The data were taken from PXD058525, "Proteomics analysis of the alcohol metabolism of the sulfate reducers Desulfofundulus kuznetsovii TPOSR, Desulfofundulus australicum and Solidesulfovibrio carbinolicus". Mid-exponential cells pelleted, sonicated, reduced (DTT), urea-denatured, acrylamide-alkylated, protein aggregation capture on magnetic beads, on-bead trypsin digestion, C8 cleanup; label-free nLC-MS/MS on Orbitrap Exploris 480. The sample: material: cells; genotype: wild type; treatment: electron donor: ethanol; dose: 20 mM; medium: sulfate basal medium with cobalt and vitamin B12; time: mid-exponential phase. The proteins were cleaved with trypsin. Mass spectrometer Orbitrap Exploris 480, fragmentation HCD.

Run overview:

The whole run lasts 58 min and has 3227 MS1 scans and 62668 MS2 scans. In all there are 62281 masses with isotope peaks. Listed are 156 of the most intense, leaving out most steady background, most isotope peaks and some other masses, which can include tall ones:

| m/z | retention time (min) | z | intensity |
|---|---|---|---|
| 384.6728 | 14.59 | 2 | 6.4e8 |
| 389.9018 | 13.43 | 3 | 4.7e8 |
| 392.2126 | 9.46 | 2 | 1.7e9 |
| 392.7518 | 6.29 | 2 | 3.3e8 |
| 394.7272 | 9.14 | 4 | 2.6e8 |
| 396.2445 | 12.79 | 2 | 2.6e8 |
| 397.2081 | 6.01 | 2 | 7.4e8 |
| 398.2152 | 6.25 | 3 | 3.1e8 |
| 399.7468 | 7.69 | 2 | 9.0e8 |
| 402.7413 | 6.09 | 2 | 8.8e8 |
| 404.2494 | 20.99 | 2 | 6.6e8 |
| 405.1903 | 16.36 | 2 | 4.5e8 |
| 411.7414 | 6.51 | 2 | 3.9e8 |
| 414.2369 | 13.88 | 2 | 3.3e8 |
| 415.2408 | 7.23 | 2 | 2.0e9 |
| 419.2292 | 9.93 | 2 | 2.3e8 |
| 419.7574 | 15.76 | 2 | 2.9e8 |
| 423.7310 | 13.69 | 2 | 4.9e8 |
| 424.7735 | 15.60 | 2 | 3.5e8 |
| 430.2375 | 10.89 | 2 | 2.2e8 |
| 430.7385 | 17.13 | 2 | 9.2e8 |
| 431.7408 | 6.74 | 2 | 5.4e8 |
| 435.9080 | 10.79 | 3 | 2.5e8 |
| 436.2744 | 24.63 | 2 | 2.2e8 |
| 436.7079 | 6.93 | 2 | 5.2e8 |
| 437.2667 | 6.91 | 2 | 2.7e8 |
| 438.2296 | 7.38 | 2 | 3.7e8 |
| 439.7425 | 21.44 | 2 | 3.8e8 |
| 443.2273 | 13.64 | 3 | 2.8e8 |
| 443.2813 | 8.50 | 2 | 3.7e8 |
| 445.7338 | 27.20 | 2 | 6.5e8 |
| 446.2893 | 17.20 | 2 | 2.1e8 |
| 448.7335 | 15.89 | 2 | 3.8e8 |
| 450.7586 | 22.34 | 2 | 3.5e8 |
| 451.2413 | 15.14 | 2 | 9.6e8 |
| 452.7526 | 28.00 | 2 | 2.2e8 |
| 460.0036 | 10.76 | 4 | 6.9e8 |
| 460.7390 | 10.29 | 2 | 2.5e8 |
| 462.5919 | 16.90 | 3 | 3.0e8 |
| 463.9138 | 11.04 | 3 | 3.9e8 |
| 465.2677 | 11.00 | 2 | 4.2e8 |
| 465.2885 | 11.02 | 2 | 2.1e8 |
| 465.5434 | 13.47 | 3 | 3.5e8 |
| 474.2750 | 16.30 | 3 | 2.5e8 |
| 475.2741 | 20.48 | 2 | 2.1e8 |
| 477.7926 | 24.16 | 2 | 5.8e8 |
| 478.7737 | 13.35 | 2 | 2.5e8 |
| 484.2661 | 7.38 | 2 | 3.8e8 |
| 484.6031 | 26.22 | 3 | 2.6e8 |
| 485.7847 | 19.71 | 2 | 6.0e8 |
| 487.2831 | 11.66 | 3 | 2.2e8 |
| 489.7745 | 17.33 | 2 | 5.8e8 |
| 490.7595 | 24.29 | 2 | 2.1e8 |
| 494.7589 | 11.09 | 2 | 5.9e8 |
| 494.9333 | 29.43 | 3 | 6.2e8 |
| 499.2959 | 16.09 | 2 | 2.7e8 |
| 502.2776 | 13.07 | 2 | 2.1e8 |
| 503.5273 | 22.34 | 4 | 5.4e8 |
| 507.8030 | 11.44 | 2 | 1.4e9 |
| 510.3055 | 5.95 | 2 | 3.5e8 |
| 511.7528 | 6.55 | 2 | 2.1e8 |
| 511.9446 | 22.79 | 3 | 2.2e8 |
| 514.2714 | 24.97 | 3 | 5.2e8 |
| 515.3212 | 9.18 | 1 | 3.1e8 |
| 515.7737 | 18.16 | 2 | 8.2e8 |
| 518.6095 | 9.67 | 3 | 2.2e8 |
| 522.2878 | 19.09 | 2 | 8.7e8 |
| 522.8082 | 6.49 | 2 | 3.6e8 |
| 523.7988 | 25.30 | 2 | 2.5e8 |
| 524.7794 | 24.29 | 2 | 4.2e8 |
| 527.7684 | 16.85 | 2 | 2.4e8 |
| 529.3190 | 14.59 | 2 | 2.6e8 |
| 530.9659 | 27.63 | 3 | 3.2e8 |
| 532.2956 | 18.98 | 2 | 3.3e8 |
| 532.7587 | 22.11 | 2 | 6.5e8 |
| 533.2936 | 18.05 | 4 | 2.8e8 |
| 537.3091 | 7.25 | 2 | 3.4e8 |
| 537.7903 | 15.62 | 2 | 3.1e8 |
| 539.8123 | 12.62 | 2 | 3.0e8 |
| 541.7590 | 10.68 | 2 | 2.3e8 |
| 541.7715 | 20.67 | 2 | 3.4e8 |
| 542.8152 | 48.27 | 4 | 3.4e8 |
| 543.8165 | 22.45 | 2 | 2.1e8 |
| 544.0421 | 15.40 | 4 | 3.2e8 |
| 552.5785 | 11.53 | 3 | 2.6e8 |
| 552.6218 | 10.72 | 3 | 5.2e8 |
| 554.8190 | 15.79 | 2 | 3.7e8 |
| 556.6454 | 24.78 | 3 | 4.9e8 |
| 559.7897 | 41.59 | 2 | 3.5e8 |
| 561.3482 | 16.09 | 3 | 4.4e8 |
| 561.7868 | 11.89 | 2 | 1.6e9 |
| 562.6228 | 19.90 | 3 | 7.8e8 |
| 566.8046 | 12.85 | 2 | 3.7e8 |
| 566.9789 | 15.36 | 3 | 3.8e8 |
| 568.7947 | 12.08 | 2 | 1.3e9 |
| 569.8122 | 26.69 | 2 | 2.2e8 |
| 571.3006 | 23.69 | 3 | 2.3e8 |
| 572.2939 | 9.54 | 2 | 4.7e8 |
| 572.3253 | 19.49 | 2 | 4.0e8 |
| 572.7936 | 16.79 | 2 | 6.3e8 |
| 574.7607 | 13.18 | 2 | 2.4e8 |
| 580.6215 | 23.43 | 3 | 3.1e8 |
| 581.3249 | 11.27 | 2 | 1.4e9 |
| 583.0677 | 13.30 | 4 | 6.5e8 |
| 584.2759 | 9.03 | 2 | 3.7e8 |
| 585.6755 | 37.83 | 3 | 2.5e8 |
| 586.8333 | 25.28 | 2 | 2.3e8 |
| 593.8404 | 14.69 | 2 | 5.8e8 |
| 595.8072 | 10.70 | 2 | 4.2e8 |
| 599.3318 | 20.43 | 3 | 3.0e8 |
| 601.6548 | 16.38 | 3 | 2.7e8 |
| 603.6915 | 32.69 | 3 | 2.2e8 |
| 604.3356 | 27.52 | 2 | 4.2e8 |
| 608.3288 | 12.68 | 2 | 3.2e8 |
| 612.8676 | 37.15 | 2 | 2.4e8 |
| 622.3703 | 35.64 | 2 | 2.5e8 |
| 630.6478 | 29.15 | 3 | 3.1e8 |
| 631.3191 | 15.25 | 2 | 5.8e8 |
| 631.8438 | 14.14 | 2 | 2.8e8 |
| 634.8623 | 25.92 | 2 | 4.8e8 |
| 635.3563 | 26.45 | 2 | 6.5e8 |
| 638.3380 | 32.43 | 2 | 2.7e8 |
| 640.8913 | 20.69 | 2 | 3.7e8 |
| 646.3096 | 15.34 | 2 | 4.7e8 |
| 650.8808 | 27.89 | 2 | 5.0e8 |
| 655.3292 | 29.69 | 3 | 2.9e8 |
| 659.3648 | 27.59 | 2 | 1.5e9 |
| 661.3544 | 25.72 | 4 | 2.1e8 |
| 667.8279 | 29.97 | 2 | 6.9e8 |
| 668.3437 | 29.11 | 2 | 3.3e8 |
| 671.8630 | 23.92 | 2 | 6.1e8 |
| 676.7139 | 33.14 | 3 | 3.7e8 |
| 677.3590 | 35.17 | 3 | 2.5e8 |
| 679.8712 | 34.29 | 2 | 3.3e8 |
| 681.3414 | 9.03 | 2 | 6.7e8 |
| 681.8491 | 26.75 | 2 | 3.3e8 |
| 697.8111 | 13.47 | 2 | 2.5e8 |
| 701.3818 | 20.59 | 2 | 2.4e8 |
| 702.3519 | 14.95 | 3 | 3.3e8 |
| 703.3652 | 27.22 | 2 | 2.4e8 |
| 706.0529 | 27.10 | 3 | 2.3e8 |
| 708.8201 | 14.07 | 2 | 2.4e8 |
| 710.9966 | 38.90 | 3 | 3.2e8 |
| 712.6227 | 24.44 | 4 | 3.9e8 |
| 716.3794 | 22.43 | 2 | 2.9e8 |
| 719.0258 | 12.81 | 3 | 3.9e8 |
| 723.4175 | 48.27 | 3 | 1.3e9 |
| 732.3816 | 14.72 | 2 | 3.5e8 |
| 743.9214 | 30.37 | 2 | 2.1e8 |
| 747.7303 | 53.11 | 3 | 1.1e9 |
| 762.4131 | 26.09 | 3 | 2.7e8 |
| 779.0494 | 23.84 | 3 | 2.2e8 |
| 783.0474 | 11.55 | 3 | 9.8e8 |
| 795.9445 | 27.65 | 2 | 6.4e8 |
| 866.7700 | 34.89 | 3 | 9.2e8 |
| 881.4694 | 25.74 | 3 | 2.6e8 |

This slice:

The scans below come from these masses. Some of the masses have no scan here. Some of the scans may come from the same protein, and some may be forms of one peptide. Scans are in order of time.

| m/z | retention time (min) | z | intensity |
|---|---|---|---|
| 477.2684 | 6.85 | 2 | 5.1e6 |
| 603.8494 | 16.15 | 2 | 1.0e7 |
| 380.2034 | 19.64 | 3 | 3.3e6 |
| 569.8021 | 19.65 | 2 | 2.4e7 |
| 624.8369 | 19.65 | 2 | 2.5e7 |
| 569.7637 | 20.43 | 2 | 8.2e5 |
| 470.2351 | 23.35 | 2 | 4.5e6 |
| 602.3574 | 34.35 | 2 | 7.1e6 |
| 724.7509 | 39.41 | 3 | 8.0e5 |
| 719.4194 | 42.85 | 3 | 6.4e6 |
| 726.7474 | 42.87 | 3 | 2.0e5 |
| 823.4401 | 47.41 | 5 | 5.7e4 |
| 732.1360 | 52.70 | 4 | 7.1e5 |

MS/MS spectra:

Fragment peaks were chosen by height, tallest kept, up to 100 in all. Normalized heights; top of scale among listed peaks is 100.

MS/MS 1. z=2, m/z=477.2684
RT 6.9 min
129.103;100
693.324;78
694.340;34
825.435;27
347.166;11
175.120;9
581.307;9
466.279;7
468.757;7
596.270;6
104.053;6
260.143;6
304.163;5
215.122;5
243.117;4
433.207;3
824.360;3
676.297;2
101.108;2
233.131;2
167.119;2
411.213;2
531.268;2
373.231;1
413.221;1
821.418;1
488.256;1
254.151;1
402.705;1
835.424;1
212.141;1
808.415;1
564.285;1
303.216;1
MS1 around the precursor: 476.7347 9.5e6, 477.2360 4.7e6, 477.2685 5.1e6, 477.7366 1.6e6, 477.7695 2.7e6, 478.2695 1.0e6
Peak labels: 175.120 (y1 +R), 303.216 (y2 +K), 466.279 (y3 +Y), 581.307 (y4 +D), 825.435 (y6 +MI), 413.221 (y6^2+), 260.143 (b2 +KM), 373.231 (b3 +I), 488.256 (b4 +D), 564.285 (y4-17), 808.415 (y6-17), 243.117 (b2-17), 101.108 (a1), 468.757 (parent-17^2+), 104.053 (immonium M)
First choice: KMIDYKR (prob. 99%)
Source protein: Pyridine nucleotide-disulfide oxidoreductase (C3Y92_19830, A0A4P6HQF6, Solidesulfovibrio carbinolicus)

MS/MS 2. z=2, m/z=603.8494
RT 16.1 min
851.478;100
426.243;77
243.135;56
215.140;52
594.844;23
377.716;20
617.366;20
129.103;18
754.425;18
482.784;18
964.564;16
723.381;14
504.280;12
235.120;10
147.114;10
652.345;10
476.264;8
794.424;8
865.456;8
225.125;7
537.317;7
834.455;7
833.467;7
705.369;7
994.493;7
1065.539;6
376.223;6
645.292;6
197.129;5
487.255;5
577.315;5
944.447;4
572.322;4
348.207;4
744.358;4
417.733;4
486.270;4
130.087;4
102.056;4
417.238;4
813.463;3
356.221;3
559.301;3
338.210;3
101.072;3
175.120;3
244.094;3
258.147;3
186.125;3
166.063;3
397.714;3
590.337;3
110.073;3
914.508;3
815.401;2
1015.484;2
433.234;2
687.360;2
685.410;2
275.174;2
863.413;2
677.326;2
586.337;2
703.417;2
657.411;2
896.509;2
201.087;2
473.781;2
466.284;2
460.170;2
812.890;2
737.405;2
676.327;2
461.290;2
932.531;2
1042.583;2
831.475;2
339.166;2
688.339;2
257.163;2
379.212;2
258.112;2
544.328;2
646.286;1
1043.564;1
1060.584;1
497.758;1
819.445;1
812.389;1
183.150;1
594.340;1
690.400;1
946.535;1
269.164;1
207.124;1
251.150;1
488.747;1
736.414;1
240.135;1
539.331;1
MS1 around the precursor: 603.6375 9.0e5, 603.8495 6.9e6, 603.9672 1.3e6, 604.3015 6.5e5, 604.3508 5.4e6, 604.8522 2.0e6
Peak labels: 147.114 (y1 +K), 275.174 (y2 +Q), 376.223 (y3 +T), 504.280 (y4 +Q), 617.366 (y5 +I), 754.425 (y6 +H), 377.716 (y6^2+), 851.478 (y7 +P), 426.243 (y7^2+), 964.564 (y8 +L), 482.784 (y8^2+), 539.331 (y9^2+ +I), 243.135 (b2 +EI), 356.221 (b3 +L), 590.337 (b5 +PH), 703.417 (b6 +I), 831.475 (b7 +Q), 932.531 (b8 +T), 1060.584 (b9 +Q), 129.103 (y1-18), 130.087 (y1-17), 257.163 (y2-18), 258.147 (y2-17), 486.270 (y4-18), 487.255 (y4-17), 736.414 (y6-18), 737.405 (y6-17), 833.467 (y7-18), 834.455 (y7-17), 417.238 (y7-18^2+), 417.733 (y7-17^2+), 473.781 (y8-18^2+), 225.125 (b2-18), 338.210 (b3-18), 572.322 (b5-18), 685.410 (b6-18), 813.463 (b7-18), 914.508 (b8-18), 1042.583 (b9-18), 1043.564 (b9-17), 102.056 (a1), 215.140 (a2), 594.844 (parent-18^2+), 207.124 (PH-28 internal), 235.120 (PH internal), 251.150 (HI internal), 348.207 (LPH internal), 379.212 (HIQ internal), 461.290 (ILPH internal), 476.264 (PHIQ internal), 577.315 (PHIQT internal), 705.369 (PHIQTQ internal), 101.072 (immonium Q), 110.073 (immonium H)
First choice: EILPHIQTQK (prob. 99%)
Source protein: Pyridine nucleotide-disulfide oxidoreductase (C3Y92_19830, A0A4P6HQF6, Solidesulfovibrio carbinolicus)
Looks chimeric with: GKDSEQVAEAAADAYKR (3+, m/z 603.63): 175.120 (y1), 186.125 (b2), 537.317 (y4), 645.292 (b6), 652.345 (y5), 723.381 (y6), 744.358 (b7), 794.424 (y7), 865.456 (y8), 1065.539 (y10)

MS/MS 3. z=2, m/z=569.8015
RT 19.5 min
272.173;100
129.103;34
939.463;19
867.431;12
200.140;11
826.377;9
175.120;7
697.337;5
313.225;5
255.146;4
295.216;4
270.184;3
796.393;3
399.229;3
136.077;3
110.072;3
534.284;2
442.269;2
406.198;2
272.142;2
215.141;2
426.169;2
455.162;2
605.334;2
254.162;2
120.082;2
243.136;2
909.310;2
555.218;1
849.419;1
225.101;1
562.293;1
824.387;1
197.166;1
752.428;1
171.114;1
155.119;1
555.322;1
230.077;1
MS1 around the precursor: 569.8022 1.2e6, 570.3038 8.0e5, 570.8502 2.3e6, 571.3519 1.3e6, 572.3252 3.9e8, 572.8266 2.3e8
Peak labels: 175.120 (y1 +R), 272.173 (y2 +P), 697.337 (y5 +YFD), 826.377 (y6 +E), 939.463 (y7 +L), 534.284 (y8^2+ +K), 200.140 (b2 +AK), 313.225 (b3 +L), 442.269 (b4 +E), 605.334 (b5 +Y), 867.431 (b7 +FD), 254.162 (y2-18), 255.146 (y2-17), 295.216 (b3-18), 849.419 (b7-18), 215.141 (LE-28 internal), 243.136 (LE internal), 406.198 (LEY internal), 426.169 (YFD internal), 120.082 (immonium F), 136.077 (immonium Y)
First choice: AKLEYFDPR (prob. 99%)
Source protein: Pyridine nucleotide-disulfide oxidoreductase (C3Y92_19830, A0A4P6HQF6, Solidesulfovibrio carbinolicus)

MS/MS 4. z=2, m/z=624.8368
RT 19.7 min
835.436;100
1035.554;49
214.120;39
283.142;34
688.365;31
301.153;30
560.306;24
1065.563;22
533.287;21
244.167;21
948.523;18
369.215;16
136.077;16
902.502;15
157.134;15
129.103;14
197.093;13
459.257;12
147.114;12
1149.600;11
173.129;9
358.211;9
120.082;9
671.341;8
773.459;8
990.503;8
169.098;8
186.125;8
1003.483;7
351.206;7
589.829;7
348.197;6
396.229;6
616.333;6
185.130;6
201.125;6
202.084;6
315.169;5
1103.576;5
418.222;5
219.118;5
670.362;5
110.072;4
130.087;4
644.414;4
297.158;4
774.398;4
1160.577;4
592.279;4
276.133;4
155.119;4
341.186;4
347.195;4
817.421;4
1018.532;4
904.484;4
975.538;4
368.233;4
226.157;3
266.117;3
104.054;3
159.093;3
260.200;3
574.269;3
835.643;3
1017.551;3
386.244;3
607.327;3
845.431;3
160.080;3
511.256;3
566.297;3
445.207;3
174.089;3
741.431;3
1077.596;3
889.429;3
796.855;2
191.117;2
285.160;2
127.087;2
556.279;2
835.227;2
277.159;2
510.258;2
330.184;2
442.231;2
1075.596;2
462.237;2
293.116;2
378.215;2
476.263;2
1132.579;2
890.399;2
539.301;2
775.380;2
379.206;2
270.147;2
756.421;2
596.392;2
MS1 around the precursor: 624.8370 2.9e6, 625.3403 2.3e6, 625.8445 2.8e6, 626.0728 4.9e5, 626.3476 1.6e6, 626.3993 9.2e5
Peak labels: 147.114 (y1 +K), 244.167 (y2 +P), 358.211 (y3 +N), 459.257 (y4 +T), 560.306 (y5 +T), 688.365 (y6 +Q), 835.436 (y7 +F), 418.222 (y7^2+), 948.523 (y8 +I), 1035.554 (y9 +S), 1149.600 (y10 +N), 214.120 (b2 +VN), 301.153 (b3 +S), 129.103 (y1-18), 130.087 (y1-17), 226.157 (y2-18), 341.186 (y3-17), 442.231 (y4-17), 670.362 (y6-18), 671.341 (y6-17), 817.421 (y7-18), 1017.551 (y9-18), 1018.532 (y9-17), 1132.579 (y10-17), 566.297 (y10-18^2+), 197.093 (b2-17), 283.142 (b3-18), 396.229 (b4-18), 186.125 (a2), 173.129 (SI-28 internal), 174.089 (NS-28 internal), 201.125 (SI internal), 202.084 (NS internal), 297.158 (NSI-18 internal), 315.169 (NSI internal), 330.184 (SIF-18 internal), 348.197 (SIF internal), 445.207 (QTTN internal), 462.237 (NSIF internal), 120.082 (immonium F)
First choice: VNSIFQTTNPK (prob. 99%)
Source protein: Pyridine nucleotide-disulfide oxidoreductase (C3Y92_19830, A0A4P6HQF6, Solidesulfovibrio carbinolicus)

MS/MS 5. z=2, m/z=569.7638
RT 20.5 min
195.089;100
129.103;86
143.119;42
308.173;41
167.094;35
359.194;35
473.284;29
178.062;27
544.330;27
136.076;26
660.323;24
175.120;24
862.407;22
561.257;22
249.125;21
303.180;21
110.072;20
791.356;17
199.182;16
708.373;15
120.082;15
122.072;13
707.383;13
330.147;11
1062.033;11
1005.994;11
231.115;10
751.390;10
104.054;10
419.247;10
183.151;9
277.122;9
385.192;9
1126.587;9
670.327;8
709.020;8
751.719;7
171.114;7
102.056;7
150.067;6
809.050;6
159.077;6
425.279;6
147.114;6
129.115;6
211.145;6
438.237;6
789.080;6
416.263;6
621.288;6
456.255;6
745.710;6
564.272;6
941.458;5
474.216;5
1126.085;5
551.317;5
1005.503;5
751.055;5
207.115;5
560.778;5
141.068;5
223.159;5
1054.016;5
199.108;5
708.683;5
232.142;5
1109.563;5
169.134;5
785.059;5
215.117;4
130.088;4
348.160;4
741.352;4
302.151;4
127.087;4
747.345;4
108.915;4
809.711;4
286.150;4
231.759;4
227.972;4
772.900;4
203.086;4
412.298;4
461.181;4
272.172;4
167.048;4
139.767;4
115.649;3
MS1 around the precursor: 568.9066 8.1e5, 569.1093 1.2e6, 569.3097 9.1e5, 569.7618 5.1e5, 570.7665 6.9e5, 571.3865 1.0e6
Peak labels: 147.114 (y1 +K), 359.194 (y3 +PD), 474.216 (y4 +D), 561.257 (y5 +S), 660.323 (y6 +V), 791.356 (y7 +M), 862.407 (y8 +A), 277.122 (b2 +EF), 348.160 (b3 +A), 129.103 (y1-18), 130.088 (y1-17), 330.147 (b3-18), 461.181 (b4-18), 102.056 (a1), 249.125 (a2), 104.054 (immonium M), 120.082 (immonium F)
First choice: EFAMVSDPDK (prob. 99%)
Source protein: Pyridine nucleotide-disulfide oxidoreductase (C3Y92_19830, A0A4P6HQF6, Solidesulfovibrio carbinolicus)

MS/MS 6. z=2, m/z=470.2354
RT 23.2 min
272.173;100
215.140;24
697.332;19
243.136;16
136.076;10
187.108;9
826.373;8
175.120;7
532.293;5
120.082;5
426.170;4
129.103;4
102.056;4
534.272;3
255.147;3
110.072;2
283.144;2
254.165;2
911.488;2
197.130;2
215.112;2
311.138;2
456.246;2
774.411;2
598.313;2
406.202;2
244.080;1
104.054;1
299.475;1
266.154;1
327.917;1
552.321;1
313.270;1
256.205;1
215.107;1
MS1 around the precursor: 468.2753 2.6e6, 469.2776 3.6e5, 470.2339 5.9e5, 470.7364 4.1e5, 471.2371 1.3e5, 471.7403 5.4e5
Relative to scan 3, the neutral mass is about 199.13 Da lighter. Shared peaks include that scan's y1, y2, y5 and y6. Shifted by that mass: scan 3's b4 to 243.136 (b2 here), b5 to 406.202 (b3 here).
Peak labels: 175.120 (y1 +R), 272.173 (y2 +P), 534.272 (y4 +FD), 697.332 (y5 +Y), 826.373 (y6 +E), 243.136 (b2 +LE), 406.202 (b3 +Y), 254.165 (y2-18), 255.147 (y2-17), 215.140 (a2), 426.170 (YFD internal), 102.056 (immonium E), 120.082 (immonium F), 136.076 (immonium Y)
First choice: LEYFDPR (prob. 99%)
Source protein: Pyridine nucleotide-disulfide oxidoreductase (C3Y92_19830, A0A4P6HQF6, Solidesulfovibrio carbinolicus)

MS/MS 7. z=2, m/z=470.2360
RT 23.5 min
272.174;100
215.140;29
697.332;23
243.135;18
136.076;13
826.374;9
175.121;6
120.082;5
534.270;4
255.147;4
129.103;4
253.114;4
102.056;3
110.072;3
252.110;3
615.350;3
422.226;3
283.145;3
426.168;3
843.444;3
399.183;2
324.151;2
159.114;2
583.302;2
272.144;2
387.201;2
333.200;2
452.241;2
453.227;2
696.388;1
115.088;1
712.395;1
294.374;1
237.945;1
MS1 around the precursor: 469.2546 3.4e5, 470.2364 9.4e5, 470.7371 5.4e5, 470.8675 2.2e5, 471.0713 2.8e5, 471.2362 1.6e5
Same precursor as scan 6 and at about the same time. Recurring here: scan 6's b2, y1, y2, y4, y5 and y6.
Peak labels: 175.121 (y1 +R), 272.174 (y2 +P), 387.201 (y3 +D), 534.270 (y4 +F), 697.332 (y5 +Y), 826.374 (y6 +E), 243.135 (b2 +LE), 255.147 (y2-17), 215.140 (a2), 426.168 (YFD internal), 102.056 (immonium E), 120.082 (immonium F), 136.076 (immonium Y)
First choice: LEYFDPR (prob. 99%)
Source protein: Pyridine nucleotide-disulfide oxidoreductase (C3Y92_19830, A0A4P6HQF6, Solidesulfovibrio carbinolicus)

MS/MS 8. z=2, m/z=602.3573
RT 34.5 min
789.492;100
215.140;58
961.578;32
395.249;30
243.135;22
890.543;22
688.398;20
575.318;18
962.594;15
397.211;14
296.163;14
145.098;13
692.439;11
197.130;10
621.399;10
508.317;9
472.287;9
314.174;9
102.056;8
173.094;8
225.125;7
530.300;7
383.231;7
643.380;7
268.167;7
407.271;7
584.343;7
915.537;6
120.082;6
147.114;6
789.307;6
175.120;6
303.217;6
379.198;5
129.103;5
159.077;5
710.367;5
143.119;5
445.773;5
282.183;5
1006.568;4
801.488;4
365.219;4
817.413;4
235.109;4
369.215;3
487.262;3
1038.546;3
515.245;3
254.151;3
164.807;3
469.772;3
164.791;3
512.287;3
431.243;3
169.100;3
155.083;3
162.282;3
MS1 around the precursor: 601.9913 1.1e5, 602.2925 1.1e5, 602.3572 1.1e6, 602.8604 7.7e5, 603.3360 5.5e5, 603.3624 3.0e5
Peak labels: 147.114 (y1 +K), 407.271 (y3 +FL), 508.317 (y4 +T), 621.399 (y5 +L), 692.439 (y6 +A), 789.492 (y7 +P), 395.249 (y7^2+), 890.543 (y8 +T), 445.773 (y8^2+), 961.578 (y9 +A), 243.135 (b2 +EL), 314.174 (b3 +A), 129.103 (y1-18), 472.287 (y9-18^2+), 225.125 (b2-18), 296.163 (b3-18), 397.211 (b4-18), 102.056 (a1), 215.140 (a2), 145.098 (AT-28 internal), 155.083 (AT-18 internal), 173.094 (AT internal), 282.183 (PAL internal), 383.231 (LATP internal), 530.300 (PALTF internal), 120.082 (immonium F)
First choice: ELATPALTFLK (prob. 99%)
Source protein: Pyridine nucleotide-disulfide oxidoreductase (C3Y92_19830, A0A4P6HQF6, Solidesulfovibrio carbinolicus)

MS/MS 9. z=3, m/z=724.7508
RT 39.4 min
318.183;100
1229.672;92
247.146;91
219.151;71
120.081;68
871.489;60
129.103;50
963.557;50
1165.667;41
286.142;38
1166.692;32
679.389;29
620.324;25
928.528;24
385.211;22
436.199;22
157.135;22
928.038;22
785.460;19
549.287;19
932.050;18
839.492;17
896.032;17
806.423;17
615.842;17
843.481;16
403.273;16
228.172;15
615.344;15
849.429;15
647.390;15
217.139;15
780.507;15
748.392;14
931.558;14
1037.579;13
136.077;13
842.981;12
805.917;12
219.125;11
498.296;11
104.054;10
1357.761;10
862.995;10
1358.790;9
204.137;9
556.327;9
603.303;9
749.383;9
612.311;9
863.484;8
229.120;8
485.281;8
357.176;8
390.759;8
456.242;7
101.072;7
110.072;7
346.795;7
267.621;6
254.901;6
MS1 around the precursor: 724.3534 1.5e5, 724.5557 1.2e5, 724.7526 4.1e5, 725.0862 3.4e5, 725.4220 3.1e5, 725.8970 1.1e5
Peak labels: 436.199 (y4), 549.287 (y5 +I), 620.324 (y6 +A), 748.392 (y7 +Q), 849.429 (y8 +T), 1229.672 (y12), 615.344 (y12^2+), 1357.761 (y13 +K), 679.389 (y13^2+), 785.460 (y15^2+ +IV), 842.981 (y16^2+ +D), 871.489 (y17^2+ +G), 928.038 (y18^2+ +I), 963.557 (y19^2+ +A), 247.146 (b2 +VF), 318.183 (b3 +A), 556.327 (y6-64), 603.303 (y6-17), 647.390 (y13-64^2+), 839.492 (y17-64^2+), 896.032 (y18-64^2+), 931.558 (y19-64^2+), 219.151 (a2), 228.172 (VK internal), 229.120 (DI internal), 286.142 (IGD internal), 385.211 (GDIV internal), 101.072 (immonium Q), 104.054 (immonium M), 120.081 (immonium F), 615.842 (y12^2+ isotope), 843.481 (y16^2+ isotope)
First choice: VFAIGDIVKPGLLTQAIGM(ox)GR (prob. 99%)
Source protein: Pyridine nucleotide-disulfide oxidoreductase (C3Y92_19830, A0A4P6HQF6, Solidesulfovibrio carbinolicus)

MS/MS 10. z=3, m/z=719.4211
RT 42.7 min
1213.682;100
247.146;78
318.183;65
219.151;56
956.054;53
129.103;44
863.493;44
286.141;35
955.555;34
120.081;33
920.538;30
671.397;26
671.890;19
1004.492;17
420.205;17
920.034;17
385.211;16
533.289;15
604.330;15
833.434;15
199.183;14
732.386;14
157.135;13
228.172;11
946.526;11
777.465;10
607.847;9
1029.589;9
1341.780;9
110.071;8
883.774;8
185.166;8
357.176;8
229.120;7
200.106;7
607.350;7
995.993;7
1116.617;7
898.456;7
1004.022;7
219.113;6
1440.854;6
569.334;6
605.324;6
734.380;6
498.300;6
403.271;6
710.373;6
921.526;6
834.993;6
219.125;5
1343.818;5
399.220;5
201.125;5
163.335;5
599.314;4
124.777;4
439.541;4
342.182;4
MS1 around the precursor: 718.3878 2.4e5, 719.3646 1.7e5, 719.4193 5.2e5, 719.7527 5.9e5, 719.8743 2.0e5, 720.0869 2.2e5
Relative to scan 9, the neutral mass is about 15.99 Da lighter. Recurring here: scan 9's b2 and b3. Moved by the same mass: scan 9's y4 to 420.205, y5 to 533.289, y6 to 604.330, y7 to 732.386, y8 to 833.434.
Peak labels: 420.205 (y4), 533.289 (y5 +I), 604.330 (y6 +A), 732.386 (y7 +Q), 833.434 (y8 +T), 946.526 (y9 +L), 1116.617 (y11 +GL), 1213.682 (y12 +P), 607.350 (y12^2+), 1341.780 (y13 +K), 671.397 (y13^2+), 1440.854 (y14 +V), 777.465 (y15^2+ +I), 834.993 (y16^2+ +D), 863.493 (y17^2+ +G), 920.034 (y18^2+ +I), 955.555 (y19^2+ +A), 247.146 (b2 +VF), 318.183 (b3 +A), 219.151 (a2), 200.106 (QA internal), 201.125 (DI-28 internal), 219.113 (FA internal), 228.172 (VK internal), 229.120 (DI internal), 286.141 (IGD internal), 357.176 (AIGD internal), 385.211 (GDIV internal), 120.081 (immonium F), 607.847 (y12^2+ isotope), 920.538 (y18^2+ isotope), 956.054 (y19^2+ isotope)
First choice: VFAIGDIVKPGLLTQAIGMGR (prob. 99%)
Source protein: Pyridine nucleotide-disulfide oxidoreductase (C3Y92_19830, A0A4P6HQF6, Solidesulfovibrio carbinolicus)

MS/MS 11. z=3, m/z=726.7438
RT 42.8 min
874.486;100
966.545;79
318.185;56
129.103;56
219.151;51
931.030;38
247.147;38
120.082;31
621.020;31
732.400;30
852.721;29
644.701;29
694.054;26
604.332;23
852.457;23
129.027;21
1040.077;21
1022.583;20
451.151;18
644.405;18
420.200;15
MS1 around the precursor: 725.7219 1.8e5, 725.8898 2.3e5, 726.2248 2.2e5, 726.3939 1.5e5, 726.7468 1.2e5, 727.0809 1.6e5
Peak labels: 420.200 (y4), 604.332 (y6 +AI), 732.400 (y7 +Q), 874.486 (y17^2+), 931.030 (y18^2+ +I), 621.020 (y18^3+), 966.545 (y19^2+ +A), 644.701 (y19^3+), 1040.077 (y20^2+ +F), 247.147 (b2 +VF), 318.185 (b3 +A), 219.151 (a2), 120.082 (immonium F)
First choice: VFAIGDIVKPGLLTQAIGMGR with a sodium ion in place of a proton (+21.982 Da) (unlocalised) (prob. 40%); else something else (prob. 60%)
Source protein: Pyridine nucleotide-disulfide oxidoreductase (C3Y92_19830, A0A4P6HQF6, Solidesulfovibrio carbinolicus), if the peptide is right

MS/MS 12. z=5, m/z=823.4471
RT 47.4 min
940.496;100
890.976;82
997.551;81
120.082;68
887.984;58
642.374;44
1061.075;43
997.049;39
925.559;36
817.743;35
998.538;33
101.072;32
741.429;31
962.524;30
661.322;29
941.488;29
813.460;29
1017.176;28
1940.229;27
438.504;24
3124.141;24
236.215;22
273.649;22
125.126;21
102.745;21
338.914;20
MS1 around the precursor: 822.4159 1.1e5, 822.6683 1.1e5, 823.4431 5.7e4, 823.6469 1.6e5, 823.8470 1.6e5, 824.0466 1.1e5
Peak labels: 642.374 (y6), 741.429 (y7 +V), 925.559 (y9 +LA), 890.976 (y16^2+), 940.496 (y17^2+ +V), 997.049 (y18^2+ +I), 1061.075 (y19^2+ +Q), 887.984 (b16^2+), 813.460 (b7-18), 101.072 (immonium Q), 120.082 (immonium F), 997.551 (y18^2+ isotope)
First choice: EILPHIQTQKALSADEFAQIVTDYDYVVLAVGANKPR (prob. 60%); else something else (prob. 40%)
Source protein: Pyridine nucleotide-disulfide oxidoreductase (C3Y92_19830, A0A4P6HQF6, Solidesulfovibrio carbinolicus), if the peptide is right

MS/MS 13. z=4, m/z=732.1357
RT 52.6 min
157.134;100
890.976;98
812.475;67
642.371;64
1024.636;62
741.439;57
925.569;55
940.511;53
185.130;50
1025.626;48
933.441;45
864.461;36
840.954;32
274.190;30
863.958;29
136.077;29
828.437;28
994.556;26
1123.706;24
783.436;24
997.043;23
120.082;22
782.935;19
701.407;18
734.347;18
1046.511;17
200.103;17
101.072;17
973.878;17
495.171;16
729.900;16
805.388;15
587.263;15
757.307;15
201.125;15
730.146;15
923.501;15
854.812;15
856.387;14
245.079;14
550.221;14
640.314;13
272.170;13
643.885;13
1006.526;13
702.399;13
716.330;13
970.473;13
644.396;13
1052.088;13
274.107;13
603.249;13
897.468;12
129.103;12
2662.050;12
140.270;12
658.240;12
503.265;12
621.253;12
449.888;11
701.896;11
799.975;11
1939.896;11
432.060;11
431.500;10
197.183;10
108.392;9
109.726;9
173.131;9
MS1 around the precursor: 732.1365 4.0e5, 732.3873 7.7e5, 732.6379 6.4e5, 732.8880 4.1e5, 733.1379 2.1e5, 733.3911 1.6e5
Peak labels: 272.170 (y2 +PR), 642.371 (y6), 741.439 (y7 +V), 812.475 (y8 +A), 925.569 (y9 +L), 1024.636 (y10 +V), 1123.706 (y11 +V), 643.885 (y12^2+ +Y), 701.407 (y13^2+ +D), 782.935 (y14^2+ +Y), 890.976 (y16^2+ +TD), 940.511 (y17^2+ +V), 997.043 (y18^2+ +I), 185.130 (b2 +AL), 587.263 (b6), 734.347 (b7 +F), 805.388 (b8 +A), 933.441 (b9 +Q), 1046.511 (b10 +I), 1052.088 (y19-18^2+), 716.330 (b7-18), 157.134 (a2), 173.131 (LS-28 internal), 200.103 (AQ internal), 201.125 (LS internal), 245.079 (DE internal), 274.107 (SAD internal), 101.072 (immonium Q), 120.082 (immonium F), 136.077 (immonium Y), 783.436 (y14^2+ isotope)
First choice: ALSADEFAQIVTDYDYVVLAVGANKPR (prob. 99%)
Source protein: Pyridine nucleotide-disulfide oxidoreductase (C3Y92_19830, A0A4P6HQF6, Solidesulfovibrio carbinolicus)

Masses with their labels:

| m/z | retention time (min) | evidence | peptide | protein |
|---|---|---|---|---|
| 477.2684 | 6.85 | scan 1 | KMIDYKR | Pyridine nucleotide-disulfide oxidoreductase (A0A4P6HQF6) |
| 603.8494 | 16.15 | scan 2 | EILPHIQTQK | Pyridine nucleotide-disulfide oxidoreductase (A0A4P6HQF6) |
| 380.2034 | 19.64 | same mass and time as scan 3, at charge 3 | AKLEYFDPR | Pyridine nucleotide-disulfide oxidoreductase (A0A4P6HQF6) |
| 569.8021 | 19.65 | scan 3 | AKLEYFDPR | Pyridine nucleotide-disulfide oxidoreductase (A0A4P6HQF6) |
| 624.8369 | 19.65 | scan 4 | VNSIFQTTNPK | Pyridine nucleotide-disulfide oxidoreductase (A0A4P6HQF6) |
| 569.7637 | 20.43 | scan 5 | EFAMVSDPDK | Pyridine nucleotide-disulfide oxidoreductase (A0A4P6HQF6) |
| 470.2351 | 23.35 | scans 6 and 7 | LEYFDPR | Pyridine nucleotide-disulfide oxidoreductase (A0A4P6HQF6) |
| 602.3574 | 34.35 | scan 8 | ELATPALTFLK | Pyridine nucleotide-disulfide oxidoreductase (A0A4P6HQF6) |
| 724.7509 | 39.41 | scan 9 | VFAIGDIVKPGLLTQAIGM(ox)GR | Pyridine nucleotide-disulfide oxidoreductase (A0A4P6HQF6) |
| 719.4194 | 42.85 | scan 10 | VFAIGDIVKPGLLTQAIGMGR | Pyridine nucleotide-disulfide oxidoreductase (A0A4P6HQF6) |
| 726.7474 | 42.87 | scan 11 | VFAIGDIVKPGLLTQAIGMGR + a sodium ion in place of a proton (+21.982 Da) (site open) (only a guess) | Pyridine nucleotide-disulfide oxidoreductase (A0A4P6HQF6), if the peptide is right |
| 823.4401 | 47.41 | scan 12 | EILPHIQTQKALSADEFAQIVTDYDYVVLAVGANKPR (uncertain) | Pyridine nucleotide-disulfide oxidoreductase (A0A4P6HQF6), if the peptide is right |
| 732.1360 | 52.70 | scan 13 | ALSADEFAQIVTDYDYVVLAVGANKPR | Pyridine nucleotide-disulfide oxidoreductase (A0A4P6HQF6) |

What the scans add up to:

- Scans 1, 2, 3, 4, 5, 6, 7, 8, 9, 10 and 13: 9 peptides of Pyridine nucleotide-disulfide oxidoreductase (C3Y92_19830, A0A4P6HQF6, Solidesulfovibrio carbinolicus). These scans cover residues 462-498, 506-516, 631-662, 683-698 and 742-751 of its 777 residues. Scans 11 and 12 may belong here too.